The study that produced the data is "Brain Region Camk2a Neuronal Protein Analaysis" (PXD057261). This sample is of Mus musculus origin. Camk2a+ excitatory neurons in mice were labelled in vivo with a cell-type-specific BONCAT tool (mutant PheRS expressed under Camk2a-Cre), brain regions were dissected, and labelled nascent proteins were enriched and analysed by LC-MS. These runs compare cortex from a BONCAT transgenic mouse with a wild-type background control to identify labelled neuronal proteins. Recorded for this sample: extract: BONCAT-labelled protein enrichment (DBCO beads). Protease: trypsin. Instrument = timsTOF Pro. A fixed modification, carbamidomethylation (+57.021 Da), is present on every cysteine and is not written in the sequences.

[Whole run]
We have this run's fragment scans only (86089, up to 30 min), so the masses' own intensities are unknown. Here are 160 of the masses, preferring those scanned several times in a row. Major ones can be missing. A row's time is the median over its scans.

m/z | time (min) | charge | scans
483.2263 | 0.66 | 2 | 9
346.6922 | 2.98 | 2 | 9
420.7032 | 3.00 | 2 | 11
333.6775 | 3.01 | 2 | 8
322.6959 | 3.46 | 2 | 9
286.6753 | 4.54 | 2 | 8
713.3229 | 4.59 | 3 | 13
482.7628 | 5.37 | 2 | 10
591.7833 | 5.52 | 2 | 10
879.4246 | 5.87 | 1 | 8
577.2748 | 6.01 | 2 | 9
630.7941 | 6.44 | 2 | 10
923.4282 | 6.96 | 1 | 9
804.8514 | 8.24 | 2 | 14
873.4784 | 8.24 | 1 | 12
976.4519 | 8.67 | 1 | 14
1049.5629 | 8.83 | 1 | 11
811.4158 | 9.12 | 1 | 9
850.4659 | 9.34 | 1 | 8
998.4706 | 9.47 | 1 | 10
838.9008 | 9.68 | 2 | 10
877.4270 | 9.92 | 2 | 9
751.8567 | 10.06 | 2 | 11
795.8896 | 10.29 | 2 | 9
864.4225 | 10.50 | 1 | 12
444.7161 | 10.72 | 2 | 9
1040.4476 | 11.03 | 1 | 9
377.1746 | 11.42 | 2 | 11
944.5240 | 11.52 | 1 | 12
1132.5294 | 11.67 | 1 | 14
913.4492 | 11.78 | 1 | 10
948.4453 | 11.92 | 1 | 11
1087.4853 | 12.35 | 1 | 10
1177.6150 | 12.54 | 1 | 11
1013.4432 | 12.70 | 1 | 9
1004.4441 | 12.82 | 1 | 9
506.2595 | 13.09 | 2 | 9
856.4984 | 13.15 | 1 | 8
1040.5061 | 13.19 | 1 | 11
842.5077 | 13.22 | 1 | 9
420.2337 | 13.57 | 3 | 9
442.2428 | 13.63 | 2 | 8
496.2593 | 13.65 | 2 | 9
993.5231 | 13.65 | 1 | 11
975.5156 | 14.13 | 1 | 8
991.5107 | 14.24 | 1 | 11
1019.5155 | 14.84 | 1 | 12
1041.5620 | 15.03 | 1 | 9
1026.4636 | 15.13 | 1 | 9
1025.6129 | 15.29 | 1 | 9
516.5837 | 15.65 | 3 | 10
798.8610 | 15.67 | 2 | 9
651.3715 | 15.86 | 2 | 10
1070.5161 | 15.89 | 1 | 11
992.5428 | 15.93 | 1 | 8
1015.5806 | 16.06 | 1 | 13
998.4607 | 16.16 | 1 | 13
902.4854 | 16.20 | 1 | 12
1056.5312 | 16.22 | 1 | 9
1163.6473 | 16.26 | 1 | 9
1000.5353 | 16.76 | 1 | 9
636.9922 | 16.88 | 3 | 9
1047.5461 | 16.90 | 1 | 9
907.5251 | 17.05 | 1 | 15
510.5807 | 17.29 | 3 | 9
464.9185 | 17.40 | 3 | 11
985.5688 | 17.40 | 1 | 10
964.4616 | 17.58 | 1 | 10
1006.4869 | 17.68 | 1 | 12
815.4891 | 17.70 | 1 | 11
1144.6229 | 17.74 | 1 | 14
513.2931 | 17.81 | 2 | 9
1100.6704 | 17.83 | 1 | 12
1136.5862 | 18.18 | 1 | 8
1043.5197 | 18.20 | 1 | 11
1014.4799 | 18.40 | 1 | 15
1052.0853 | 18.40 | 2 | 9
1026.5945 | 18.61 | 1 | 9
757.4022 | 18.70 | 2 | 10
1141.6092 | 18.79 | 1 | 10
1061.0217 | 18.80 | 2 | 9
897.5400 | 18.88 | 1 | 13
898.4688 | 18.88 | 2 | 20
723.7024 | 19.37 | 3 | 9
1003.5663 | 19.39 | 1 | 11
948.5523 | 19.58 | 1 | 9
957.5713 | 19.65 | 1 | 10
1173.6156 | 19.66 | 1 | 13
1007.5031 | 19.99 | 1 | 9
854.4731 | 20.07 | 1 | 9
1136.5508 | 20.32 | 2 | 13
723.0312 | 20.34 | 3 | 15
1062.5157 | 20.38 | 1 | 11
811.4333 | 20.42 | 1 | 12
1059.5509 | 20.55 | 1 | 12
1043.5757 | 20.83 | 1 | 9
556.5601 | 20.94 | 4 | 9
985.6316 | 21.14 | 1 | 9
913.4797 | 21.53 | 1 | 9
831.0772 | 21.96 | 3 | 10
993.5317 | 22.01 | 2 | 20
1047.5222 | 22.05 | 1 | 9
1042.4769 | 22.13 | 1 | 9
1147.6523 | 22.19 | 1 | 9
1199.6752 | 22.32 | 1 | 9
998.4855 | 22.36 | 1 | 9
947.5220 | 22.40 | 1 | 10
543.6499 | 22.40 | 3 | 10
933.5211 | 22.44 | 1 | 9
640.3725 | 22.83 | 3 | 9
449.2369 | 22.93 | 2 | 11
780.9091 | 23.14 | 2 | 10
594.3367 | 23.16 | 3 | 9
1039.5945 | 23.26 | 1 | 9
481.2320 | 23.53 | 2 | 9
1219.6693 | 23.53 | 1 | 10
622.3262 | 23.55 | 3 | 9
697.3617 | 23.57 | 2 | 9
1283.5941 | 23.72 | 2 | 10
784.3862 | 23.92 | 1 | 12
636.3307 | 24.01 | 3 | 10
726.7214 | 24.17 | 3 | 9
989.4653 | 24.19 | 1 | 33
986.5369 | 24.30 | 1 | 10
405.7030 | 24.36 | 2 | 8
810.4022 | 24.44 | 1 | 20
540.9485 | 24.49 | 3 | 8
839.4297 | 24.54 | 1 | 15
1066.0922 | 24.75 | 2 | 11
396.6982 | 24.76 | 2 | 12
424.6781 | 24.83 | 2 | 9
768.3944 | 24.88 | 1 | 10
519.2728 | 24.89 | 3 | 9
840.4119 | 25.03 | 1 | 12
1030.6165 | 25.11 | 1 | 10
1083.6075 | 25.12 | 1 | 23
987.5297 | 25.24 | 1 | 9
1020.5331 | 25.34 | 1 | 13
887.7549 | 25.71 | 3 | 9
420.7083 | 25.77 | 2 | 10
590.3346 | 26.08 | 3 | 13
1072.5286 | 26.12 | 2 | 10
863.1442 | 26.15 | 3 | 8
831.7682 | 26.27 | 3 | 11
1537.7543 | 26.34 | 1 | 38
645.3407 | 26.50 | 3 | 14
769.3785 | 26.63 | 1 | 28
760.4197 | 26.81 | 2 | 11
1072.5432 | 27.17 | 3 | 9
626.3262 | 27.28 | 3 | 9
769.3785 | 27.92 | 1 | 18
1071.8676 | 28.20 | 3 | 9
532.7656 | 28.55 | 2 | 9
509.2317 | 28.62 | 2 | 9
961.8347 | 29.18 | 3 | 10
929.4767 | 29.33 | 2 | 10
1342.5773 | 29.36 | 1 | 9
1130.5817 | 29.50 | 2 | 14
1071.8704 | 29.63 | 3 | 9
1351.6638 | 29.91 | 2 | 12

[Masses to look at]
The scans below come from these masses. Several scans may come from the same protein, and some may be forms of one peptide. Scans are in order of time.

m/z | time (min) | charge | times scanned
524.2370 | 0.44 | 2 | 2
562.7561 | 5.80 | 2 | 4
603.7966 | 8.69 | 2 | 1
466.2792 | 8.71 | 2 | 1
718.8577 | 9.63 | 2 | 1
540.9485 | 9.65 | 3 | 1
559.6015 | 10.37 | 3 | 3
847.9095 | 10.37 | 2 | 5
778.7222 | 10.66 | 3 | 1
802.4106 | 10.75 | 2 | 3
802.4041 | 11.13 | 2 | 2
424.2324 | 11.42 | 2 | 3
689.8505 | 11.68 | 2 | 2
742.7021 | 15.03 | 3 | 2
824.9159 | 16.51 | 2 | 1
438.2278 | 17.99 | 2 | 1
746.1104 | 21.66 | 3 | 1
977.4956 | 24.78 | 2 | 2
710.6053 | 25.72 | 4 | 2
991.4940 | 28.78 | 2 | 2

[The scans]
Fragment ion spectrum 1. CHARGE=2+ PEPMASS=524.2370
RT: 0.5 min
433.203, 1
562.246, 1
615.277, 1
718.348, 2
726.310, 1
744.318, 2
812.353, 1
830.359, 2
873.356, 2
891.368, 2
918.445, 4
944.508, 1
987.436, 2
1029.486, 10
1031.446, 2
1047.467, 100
Proposed sequence: EAEREEER
ID confidence: 90%
Fragment assignments:
y3	433.203
y4	562.246
y5	718.348
y7	918.445
b5	615.277
b6	744.318
b7	873.356
y6-NH3	830.359
b6-H2O	726.310
parent	1047.467

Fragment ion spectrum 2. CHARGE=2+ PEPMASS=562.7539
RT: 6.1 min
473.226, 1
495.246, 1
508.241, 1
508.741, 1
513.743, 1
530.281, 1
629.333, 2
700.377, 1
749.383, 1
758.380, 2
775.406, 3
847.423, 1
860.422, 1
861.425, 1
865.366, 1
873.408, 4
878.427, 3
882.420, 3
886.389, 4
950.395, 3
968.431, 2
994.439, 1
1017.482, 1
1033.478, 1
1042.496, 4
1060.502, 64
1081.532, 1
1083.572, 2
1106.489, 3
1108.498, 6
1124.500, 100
Proposed sequence: not identified

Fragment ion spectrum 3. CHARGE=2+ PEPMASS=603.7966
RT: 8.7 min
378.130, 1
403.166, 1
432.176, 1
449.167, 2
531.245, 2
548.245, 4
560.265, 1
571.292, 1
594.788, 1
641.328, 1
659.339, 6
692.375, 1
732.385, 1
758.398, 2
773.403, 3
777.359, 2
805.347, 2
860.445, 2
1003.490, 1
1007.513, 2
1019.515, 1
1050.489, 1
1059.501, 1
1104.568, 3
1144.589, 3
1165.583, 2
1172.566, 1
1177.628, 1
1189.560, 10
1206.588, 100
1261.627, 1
Proposed sequence: RFEDQELGGR
ID confidence: 90%
Fragment assignments:
y6	659.339
y9	1050.489
b4	548.245
b6	805.347
y6-H2O	641.328
parent-H2O(2+)	594.788
parent	1206.588

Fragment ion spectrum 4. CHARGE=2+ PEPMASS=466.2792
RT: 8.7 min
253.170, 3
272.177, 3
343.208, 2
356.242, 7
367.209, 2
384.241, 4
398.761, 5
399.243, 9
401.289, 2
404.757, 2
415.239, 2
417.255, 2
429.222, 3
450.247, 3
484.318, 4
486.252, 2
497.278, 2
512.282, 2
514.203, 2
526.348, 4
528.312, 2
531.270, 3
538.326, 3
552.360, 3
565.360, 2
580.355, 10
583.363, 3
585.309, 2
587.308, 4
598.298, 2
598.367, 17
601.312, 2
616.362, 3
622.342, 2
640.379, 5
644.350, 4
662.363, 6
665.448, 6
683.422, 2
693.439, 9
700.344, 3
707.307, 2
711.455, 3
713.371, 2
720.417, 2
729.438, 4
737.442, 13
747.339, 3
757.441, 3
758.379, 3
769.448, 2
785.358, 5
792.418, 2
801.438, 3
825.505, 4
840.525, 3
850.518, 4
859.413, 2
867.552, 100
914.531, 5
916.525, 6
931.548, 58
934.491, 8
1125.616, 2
Proposed sequence: LRNM(ox)LIR
ID confidence: 90%
Fragment assignments:
y3	401.289
y5	662.363
b3	384.241
b4	531.270
b5	644.350
b6	757.441
y5-CH4SO	598.367
y6-NH3	801.438
b2-NH3	253.170
b3-NH3	367.209
b5-CH4SO	580.355
b6-CH4SO	693.439
a3	356.242
a5	616.362
parent	931.548

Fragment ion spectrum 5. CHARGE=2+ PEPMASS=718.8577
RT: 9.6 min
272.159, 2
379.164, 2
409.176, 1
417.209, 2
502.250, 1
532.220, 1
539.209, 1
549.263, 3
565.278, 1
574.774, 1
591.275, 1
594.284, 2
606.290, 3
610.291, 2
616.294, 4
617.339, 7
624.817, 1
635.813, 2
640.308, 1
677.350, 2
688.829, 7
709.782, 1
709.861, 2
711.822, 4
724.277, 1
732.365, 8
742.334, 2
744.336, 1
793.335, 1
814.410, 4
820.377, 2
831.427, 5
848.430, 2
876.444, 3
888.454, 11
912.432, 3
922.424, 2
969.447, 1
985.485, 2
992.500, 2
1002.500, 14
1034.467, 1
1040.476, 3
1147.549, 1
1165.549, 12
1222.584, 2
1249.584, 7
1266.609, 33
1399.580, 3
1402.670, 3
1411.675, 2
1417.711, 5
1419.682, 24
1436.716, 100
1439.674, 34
Proposed sequence: AVTYNGVDNNKNK
ID confidence: 99%
Fragment assignments:
y5	617.339
y6	732.365
y7	831.427
y8	888.454
y9	1002.500
y10	1165.549
y11	1266.609
b3	272.159
b5	549.263
b6	606.290
b8	820.377
y7-NH3	814.410
y9-NH3	985.485
y10-H2O	1147.549
y10-NH3(2+)	574.774
y11-NH3	1249.584
b4-H2O	417.209
parent-H2O(2+)	709.861
parent	1436.716
internal-TYN	379.164

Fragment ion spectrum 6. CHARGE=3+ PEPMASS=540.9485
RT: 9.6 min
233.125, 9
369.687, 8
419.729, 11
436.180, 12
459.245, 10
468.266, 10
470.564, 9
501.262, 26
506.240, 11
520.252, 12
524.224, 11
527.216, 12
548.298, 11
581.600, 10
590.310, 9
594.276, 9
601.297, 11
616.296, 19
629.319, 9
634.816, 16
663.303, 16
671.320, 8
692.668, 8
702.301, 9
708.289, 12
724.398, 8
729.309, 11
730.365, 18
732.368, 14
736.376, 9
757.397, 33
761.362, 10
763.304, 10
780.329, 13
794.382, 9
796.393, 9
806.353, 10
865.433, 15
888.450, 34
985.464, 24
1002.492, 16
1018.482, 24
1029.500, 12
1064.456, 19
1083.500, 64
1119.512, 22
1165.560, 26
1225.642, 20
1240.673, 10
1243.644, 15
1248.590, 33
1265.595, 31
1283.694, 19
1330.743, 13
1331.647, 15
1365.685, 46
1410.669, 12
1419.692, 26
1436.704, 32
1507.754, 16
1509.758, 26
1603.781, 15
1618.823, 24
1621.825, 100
Against scan 5, this peptide measures about 184.12 Da heavier. Shared peaks include scan 5's y6, y8, y9 and y10.
Proposed sequence: LAAVTYNGVDNNKNK
ID confidence: 99%
Fragment assignments:
y6	732.368
y8	888.450
y9	1002.492
y10	1165.560
y12	1365.685
y13	1436.704
y14	1507.754
y9-NH3	985.464
y11-H2O	1248.590
y13-NH3	1419.692
internal-TYNG	436.180

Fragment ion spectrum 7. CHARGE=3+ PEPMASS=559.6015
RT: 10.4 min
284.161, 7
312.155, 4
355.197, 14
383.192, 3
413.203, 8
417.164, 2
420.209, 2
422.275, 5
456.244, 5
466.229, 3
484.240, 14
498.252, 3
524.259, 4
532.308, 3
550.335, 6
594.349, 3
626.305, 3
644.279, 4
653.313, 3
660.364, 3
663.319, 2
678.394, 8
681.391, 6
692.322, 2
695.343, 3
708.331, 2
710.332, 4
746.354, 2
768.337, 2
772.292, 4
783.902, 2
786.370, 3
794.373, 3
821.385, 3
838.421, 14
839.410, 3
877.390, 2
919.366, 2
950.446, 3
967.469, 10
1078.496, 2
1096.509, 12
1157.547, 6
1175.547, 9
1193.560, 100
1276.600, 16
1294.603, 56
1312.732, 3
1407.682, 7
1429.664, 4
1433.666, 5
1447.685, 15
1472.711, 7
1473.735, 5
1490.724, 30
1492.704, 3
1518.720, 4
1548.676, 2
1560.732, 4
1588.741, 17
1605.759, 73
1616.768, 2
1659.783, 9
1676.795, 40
Proposed sequence: ADTLT(-h2o)PEECQQFKK
ID confidence: 60%
Runners-up: ADT(-h2o)LTPEECQQFKK [15%]; AD(-h2o)TLTPEECQQFKK [10%]
Localization is not certain.
Fragment assignments for the first candidate:
y3	422.275
y4	550.335
y5	678.394
y6	838.421
y7	967.469
y8	1096.509
y9	1193.560
y10	1276.600
y11(2+)	695.343
y12	1490.724
y13	1605.759
b5	484.240
b7	710.332
y7-NH3	950.446
y8-H2O	1078.496
y9-H2O	1175.547
y12-H2O	1472.711
y13-NH3	1588.741
y13-H2O(2+)	794.373
b4-H2O	383.192
b5-H2O	466.229
b7-H2O	692.322
a5	456.244
parent	1676.795
internal-DTLT(-h2o)	413.203
internal-PEECQQ	772.292

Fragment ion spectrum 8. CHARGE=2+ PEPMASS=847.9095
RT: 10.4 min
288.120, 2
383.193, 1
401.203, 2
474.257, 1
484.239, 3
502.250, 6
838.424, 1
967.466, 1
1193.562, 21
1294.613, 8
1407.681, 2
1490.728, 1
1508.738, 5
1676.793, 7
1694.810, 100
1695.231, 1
Proposed sequence: ADTLTPEECQQFKK
ID confidence: 90%
Fragment assignments:
y6	838.424
y7	967.466
y7(2+)	484.239
y9	1193.562
y10	1294.613
y11	1407.681
y12	1508.738
b3	288.120
b4	401.203
b5	502.250
y12-H2O	1490.728
b4-H2O	383.193
a5	474.257
parent	1694.810

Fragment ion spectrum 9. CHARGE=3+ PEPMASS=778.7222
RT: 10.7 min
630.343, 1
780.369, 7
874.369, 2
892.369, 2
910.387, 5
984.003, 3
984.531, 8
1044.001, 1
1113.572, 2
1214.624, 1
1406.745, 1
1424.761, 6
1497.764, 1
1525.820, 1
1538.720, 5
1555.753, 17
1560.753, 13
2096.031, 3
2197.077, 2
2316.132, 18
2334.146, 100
Proposed sequence: HTEPNETTPLTEPEKGPVETK
ID confidence: 99%
Fragment assignments:
y6	630.343
y9	984.531
y10	1113.572
y11	1214.624
y13	1424.761
y14	1525.820
y18(2+)	984.003
y19	2096.031
y20	2197.077
b8	910.387
b19(2+)	1044.001
y13-H2O	1406.745
b8-H2O	892.369
parent	2334.146

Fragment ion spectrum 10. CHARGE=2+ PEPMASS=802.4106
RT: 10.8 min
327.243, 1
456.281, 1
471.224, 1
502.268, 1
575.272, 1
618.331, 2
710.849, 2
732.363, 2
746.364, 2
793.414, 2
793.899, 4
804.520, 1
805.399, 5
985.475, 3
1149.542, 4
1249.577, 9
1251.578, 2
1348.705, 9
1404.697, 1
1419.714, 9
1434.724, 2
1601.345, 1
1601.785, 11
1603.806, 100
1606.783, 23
Proposed sequence: LAAVTYN(-nh3)GVDNNKNK
ID confidence: 35%
Fragment assignments:
y6	732.363
y9	985.475
y11	1249.577
b5	456.281
parent-NH3(2+)	793.899
parent	1603.806

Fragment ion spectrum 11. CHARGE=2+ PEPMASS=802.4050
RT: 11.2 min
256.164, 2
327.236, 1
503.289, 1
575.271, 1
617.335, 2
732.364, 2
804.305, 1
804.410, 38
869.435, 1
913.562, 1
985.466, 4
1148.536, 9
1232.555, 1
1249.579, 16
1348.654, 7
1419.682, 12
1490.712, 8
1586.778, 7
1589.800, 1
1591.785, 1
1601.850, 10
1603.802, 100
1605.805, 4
Against scan 6, this peptide measures about 17.03 Da lighter. Shared peaks include that scan's y6. Moved by the same mass: scan 6's y9 to 985.466, y10 to 1148.536, y12 to 1348.654, y13 to 1419.682, y14 to 1490.712.
Proposed sequence: LAAVTYN(-nh3)GVDNNKNK
ID confidence: 70%
Fragment assignments:
y4	503.289
y5	617.335
y6	732.364
y9	985.466
y10	1148.536
y11	1249.579
y12	1348.654
y13	1419.682
y14	1490.712
b3	256.164
y11-NH3	1232.555
parent	1603.802

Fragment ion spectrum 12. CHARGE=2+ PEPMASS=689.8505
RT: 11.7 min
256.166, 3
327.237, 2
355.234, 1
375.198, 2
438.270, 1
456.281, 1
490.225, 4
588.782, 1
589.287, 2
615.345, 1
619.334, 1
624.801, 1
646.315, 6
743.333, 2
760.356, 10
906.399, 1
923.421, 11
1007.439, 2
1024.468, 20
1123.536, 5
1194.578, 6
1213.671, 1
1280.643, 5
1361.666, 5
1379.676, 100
Compared with scan 6, the neutral mass is about 242.14 Da lighter. Shifted by that mass: scan 6's y6 to 490.225 (y4 here), y8 to 646.315 (y6 here), y9 to 760.356 (y7 here), y10 to 923.421 (y8 here), y12 to 1123.536 (y10 here).
Proposed sequence: LAAVTYNGVDNNK
ID confidence: 99%
Fragment assignments:
y3	375.198
y4	490.225
y6	646.315
y7	760.356
y8	923.421
y9	1024.468
y10	1123.536
y11	1194.578
b3	256.166
b4	355.234
b5	456.281
y7-NH3	743.333
y8-NH3	906.399
y9-NH3	1007.439
y11-H2O(2+)	588.782
y12-NH3(2+)	624.801
b5-H2O	438.270
a4	327.237

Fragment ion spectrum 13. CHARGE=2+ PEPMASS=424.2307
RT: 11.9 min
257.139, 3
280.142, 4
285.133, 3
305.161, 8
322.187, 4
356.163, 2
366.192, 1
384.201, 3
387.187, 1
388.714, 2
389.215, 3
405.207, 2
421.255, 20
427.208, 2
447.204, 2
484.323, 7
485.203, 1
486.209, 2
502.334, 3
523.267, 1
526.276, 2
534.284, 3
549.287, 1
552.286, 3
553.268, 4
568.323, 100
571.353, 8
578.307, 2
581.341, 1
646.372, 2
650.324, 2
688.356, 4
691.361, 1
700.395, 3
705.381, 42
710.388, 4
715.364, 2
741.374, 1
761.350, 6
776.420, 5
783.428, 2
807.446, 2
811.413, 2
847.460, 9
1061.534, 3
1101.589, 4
Proposed sequence: AAHFVFR
ID confidence: 99%
Fragment assignments:
y2	322.187
y3	421.255
y4	568.323
y5	705.381
y6	776.420
y6(2+)	388.714
b3	280.142
b4	427.208
b5	526.276
y2-NH3	305.161
y5-NH3	688.356
parent	847.460
internal-HF-CO	257.139
internal-HF	285.133
internal-HFV	384.201

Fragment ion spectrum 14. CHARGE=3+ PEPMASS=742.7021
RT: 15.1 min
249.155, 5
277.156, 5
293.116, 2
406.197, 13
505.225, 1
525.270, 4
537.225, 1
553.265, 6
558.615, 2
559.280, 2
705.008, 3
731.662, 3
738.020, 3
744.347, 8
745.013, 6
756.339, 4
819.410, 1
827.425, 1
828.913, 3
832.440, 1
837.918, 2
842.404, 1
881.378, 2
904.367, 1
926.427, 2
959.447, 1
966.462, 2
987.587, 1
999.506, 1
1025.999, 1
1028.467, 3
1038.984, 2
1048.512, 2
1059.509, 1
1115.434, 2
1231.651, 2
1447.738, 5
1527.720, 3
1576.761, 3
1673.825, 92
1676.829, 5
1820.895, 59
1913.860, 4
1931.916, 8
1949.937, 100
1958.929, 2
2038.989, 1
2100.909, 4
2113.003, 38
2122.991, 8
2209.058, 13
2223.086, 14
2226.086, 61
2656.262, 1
Proposed sequence: IYEFPETDDEEENKLVKK
ID confidence: 90%
Fragment assignments:
y8	987.587
y10	1231.651
y12	1447.738
y13	1576.761
y14	1673.825
y15	1820.895
y16	1949.937
y17	2113.003
y17(3+)	705.008
b2	277.156
b3	406.197
b4	553.265
y14-NH3(2+)	828.913
y16-H2O	1931.916
y16-H2O(2+)	966.462
a4	525.270
parent	2226.086
internal-YE	293.116

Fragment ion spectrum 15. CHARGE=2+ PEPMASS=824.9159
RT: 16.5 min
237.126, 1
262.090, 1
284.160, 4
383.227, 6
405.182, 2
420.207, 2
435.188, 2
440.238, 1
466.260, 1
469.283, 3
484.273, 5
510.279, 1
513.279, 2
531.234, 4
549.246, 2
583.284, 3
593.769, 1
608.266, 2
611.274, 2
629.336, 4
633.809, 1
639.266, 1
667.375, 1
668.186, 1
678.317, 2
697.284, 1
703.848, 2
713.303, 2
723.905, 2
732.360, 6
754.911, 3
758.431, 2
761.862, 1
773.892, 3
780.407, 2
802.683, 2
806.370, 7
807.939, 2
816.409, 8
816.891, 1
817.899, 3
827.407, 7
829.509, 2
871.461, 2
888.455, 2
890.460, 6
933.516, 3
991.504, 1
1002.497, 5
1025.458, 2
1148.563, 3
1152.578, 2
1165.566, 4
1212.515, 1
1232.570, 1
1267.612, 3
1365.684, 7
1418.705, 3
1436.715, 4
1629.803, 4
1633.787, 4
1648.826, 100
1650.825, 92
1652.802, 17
Against scan 6, this peptide measures about 27.99 Da heavier. The peaks in common include that scan's y6, y8, y9, y10, y12 and y13.
Proposed sequence: (fo)-LAAVTYNGVDNNKNK
ID confidence: 85%
Fragment assignments:
y6	732.360
y8	888.455
y9	1002.497
y10	1165.566
y10(2+)	583.284
y11(2+)	633.809
y12	1365.684
y13	1436.715
b3	284.160
b4	383.227
b5	484.273
y13-H2O	1418.705
b5-H2O	466.260
b6-H2O	629.336
parent-NH3(2+)	816.409
parent	1648.826

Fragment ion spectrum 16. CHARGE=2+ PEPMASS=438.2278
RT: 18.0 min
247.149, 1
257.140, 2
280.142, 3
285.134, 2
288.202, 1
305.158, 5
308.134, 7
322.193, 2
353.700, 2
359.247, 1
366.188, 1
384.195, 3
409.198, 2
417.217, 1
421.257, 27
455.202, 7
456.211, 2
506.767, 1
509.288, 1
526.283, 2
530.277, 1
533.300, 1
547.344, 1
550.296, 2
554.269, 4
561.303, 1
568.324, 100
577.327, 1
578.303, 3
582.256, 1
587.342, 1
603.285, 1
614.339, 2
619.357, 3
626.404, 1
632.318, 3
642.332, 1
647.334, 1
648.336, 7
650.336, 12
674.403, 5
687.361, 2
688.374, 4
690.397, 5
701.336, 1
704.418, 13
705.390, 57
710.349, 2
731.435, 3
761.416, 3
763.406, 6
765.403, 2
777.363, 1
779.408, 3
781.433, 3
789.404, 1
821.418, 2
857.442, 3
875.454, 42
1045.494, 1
Compared with scan 13, the neutral mass is about 27.99 Da heavier. The peaks in common include that scan's y2, y3, y4 and y5. Shifted by that mass: that scan's b3 to 308.134, b4 to 455.202, b5 to 554.269.
Proposed sequence: (fo)-AAHFVFR
ID confidence: 75%
Fragment assignments:
y2	322.193
y3	421.257
y4	568.324
y5	705.390
b3	308.134
b4	455.202
b5	554.269
b6	701.336
y2-NH3	305.158
a3	280.142
parent	875.454
internal-HF-CO	257.140
internal-HF	285.134

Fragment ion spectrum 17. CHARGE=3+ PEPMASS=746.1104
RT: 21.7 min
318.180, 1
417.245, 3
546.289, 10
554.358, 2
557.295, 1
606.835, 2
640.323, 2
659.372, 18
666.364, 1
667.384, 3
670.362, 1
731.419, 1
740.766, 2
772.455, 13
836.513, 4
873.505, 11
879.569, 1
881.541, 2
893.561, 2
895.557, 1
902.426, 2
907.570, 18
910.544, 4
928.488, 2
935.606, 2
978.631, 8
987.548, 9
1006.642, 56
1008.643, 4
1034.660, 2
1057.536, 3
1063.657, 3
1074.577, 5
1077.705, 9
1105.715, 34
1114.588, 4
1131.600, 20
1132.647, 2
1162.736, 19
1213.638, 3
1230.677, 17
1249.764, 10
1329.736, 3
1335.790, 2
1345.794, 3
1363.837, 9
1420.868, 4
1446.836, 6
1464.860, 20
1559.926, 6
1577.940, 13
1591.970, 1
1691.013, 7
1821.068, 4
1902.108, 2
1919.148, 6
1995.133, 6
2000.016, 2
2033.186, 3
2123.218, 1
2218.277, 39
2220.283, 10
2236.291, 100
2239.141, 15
Proposed sequence: IKDRLPLAVVGSNTIIEVNGK
ID confidence: 99%
Fragment assignments:
y3	318.180
y4	417.245
y5	546.289
y6	659.372
y7	772.455
y8	873.505
y9	987.548
y10	1074.577
y11	1131.600
y12	1230.677
y13	1329.736
y19	1995.133
y20	2123.218
b8	907.570
b9	1006.642
b10	1105.715
b11	1162.736
b12	1249.764
b14	1464.860
b15	1577.940
b16	1691.013
b17(2+)	910.544
b18	1919.148
b19	2033.186
y10-NH3	1057.536
y11-NH3	1114.588
y11-H2O(2+)	557.295
y12-NH3	1213.638
y12-H2O(2+)	606.835
b13-H2O	1345.794
b14-H2O	1446.836
b15-H2O	1559.926
b18-NH3	1902.108
parent	2236.291

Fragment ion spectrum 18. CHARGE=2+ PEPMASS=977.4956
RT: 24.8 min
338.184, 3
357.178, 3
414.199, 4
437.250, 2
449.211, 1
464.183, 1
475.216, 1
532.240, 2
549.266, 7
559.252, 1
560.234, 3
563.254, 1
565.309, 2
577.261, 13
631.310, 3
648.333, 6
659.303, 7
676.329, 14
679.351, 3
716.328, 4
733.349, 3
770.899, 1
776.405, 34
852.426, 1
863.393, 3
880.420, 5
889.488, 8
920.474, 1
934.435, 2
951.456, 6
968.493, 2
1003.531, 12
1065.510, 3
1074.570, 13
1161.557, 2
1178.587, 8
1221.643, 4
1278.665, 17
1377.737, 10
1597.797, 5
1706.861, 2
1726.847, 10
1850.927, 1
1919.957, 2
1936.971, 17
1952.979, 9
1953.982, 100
Proposed sequence: NLEGYVGFANLPNQVYR
ID confidence: 99%
Fragment assignments:
y2	338.184
y3	437.250
y4	565.309
y5	679.351
y6	776.405
y7	889.488
y8	1003.531
y9	1074.570
y10	1221.643
y11	1278.665
y12	1377.737
y13(2+)	770.899
y14	1597.797
y15	1726.847
y16(2+)	920.474
b3	357.178
b4	414.199
b5	577.261
b6	676.329
b7	733.349
b8	880.420
b9	951.456
b10	1065.510
b11	1178.587
b5-H2O	559.252
b5-NH3	560.234
b6-NH3	659.303
b7-NH3	716.328
b8-NH3	863.393
b9-NH3	934.435
b11-NH3	1161.557
a5	549.266
a6	648.333
a8	852.426
parent-H2O(2+)	968.493
parent	1953.982

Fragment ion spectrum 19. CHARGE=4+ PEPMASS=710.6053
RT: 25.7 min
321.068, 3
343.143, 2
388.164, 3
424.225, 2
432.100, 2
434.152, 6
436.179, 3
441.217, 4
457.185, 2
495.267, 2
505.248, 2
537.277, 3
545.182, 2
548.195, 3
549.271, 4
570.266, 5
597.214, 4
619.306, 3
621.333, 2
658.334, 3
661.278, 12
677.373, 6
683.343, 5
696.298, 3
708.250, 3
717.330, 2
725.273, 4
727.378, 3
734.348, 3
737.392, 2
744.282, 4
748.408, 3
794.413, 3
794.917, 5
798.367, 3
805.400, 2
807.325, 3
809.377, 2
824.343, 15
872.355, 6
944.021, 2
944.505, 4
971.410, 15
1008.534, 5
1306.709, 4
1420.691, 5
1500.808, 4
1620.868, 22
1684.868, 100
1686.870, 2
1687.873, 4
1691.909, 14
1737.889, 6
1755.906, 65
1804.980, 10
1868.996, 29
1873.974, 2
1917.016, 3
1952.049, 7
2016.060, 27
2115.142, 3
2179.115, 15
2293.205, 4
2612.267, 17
Proposed sequence: VQCCLYFIAPSGHGLKPLDIEFM(ox)K
ID confidence: 99%
Fragment assignments:
y3	441.217
y5	683.343
y6	798.367
y11	1306.709
y14(2+)	794.413
y15	1684.868
y16	1755.906
y17	1868.996
y18	2016.060
y18(2+)	1008.534
y19	2179.115
y22	2612.267
b3	388.164
b4	548.195
b5	661.278
b6	824.343
b7	971.410
y8-CH4SO	944.505
y15-CH4SO	1620.868
y16-CH4SO	1691.909
y16-H2O	1737.889
internal-CC	321.068
internal-LYF	424.225
internal-CCL	434.152
internal-CCLY	597.214
y14(2+)+i	794.917

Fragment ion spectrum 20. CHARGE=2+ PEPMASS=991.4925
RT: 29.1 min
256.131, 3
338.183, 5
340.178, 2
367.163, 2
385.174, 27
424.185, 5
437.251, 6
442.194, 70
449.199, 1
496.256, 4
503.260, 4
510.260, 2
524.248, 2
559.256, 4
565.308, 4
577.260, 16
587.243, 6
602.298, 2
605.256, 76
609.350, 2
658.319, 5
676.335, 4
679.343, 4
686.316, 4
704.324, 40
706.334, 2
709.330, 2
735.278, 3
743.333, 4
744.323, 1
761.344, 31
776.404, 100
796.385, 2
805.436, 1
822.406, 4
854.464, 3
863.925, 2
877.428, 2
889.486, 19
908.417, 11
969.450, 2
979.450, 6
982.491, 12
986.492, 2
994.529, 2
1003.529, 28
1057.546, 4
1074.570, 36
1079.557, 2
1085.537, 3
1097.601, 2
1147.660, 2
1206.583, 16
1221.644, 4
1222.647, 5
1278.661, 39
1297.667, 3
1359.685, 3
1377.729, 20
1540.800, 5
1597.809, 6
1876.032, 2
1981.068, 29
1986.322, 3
Relative to scan 18, this peptide measures about 27.99 Da heavier. Shared peaks include that scan's y6, y7, y8, y9, y10, y11, y12 and y14. Moved by the same mass: that scan's b3 to 385.174, b4 to 442.194, b5 to 605.256, b6 to 704.324, b7 to 761.344.
Proposed sequence: (fo)-NLEGYVGFANLPNQVYR
ID confidence: 90%
Fragment assignments:
y2	338.183
y3	437.251
y4	565.308
y5	679.343
y6	776.404
y7	889.486
y8	1003.529
y9	1074.570
y10	1221.644
y11	1278.661
y12	1377.729
y13	1540.800
y14	1597.809
y15(2+)	863.925
b2	256.131
b3	385.174
b4	442.194
b5	605.256
b6	704.324
b7	761.344
b8	908.417
b9	979.450
b11	1206.583
y8-NH3	986.492
y9-NH3	1057.546
b3-H2O	367.163
b4-H2O	424.185
b5-H2O	587.243
b6-H2O	686.316
b7-H2O	743.333
b7-NH3	744.323
a5	577.260
a6	676.335
parent-H2O(2+)	982.491
internal-PNQVY	602.298
y10+i	1222.647

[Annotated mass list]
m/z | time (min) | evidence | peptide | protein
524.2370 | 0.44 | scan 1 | EAEREEER | -
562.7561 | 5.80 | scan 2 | unknown | -
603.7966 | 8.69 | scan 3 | RFEDQELGGR | Baz1b
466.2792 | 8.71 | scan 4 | LRNM(ox)LIR | Septin7 (or a close relative)
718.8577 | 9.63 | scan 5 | AVTYNGVDNNKNK | Septin7
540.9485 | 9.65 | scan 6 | LAAVTYNGVDNNKNK | Septin7
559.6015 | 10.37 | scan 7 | ADTLT(-h2o)PEECQQFKK (site uncertain) | Septin7
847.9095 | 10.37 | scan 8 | ADTLTPEECQQFKK | Septin7
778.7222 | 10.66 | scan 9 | HTEPNETTPLTEPEKGPVETK | a variant or close relative of Ncam1
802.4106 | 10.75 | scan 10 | LAAVTYN(-nh3)GVDNNKNK (only a guess) | Septin7, if the peptide is right
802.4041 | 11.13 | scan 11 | LAAVTYN(-nh3)GVDNNKNK (uncertain) | Septin7, if the peptide is right
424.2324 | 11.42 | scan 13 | AAHFVFR | Ncam1
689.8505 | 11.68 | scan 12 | LAAVTYNGVDNNK | Septin7
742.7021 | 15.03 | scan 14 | IYEFPETDDEEENKLVKK | Septin7
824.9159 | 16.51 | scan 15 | (fo)-LAAVTYNGVDNNKNK | Septin7
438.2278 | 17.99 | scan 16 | (fo)-AAHFVFR (uncertain) | Ncam1, if the peptide is right
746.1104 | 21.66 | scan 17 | IKDRLPLAVVGSNTIIEVNGK | Septin7
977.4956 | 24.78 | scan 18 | NLEGYVGFANLPNQVYR | Septin7
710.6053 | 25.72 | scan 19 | VQCCLYFIAPSGHGLKPLDIEFM(ox)K | Septin7
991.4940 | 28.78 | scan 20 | (fo)-NLEGYVGFANLPNQVYR | Septin7

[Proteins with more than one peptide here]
- Scans 4, 5, 6, 7, 8, 12, 14, 15, 17, 18, 19 and 20: 9 peptides of Septin-7 (Septin7, O55131). These scans cover residues 25-41, 157-180, 195-208, 221-259, 284-290 and 313-327 of its 436 residues. 1 of the peptides could also come from a close relative. Scans 10 and 11 may belong here too.
- Scans 9 and 13: 2 peptides of Neural cell adhesion molecule 1 (Ncam1, P13595) or of its close relatives. Scan 16 may belong here too.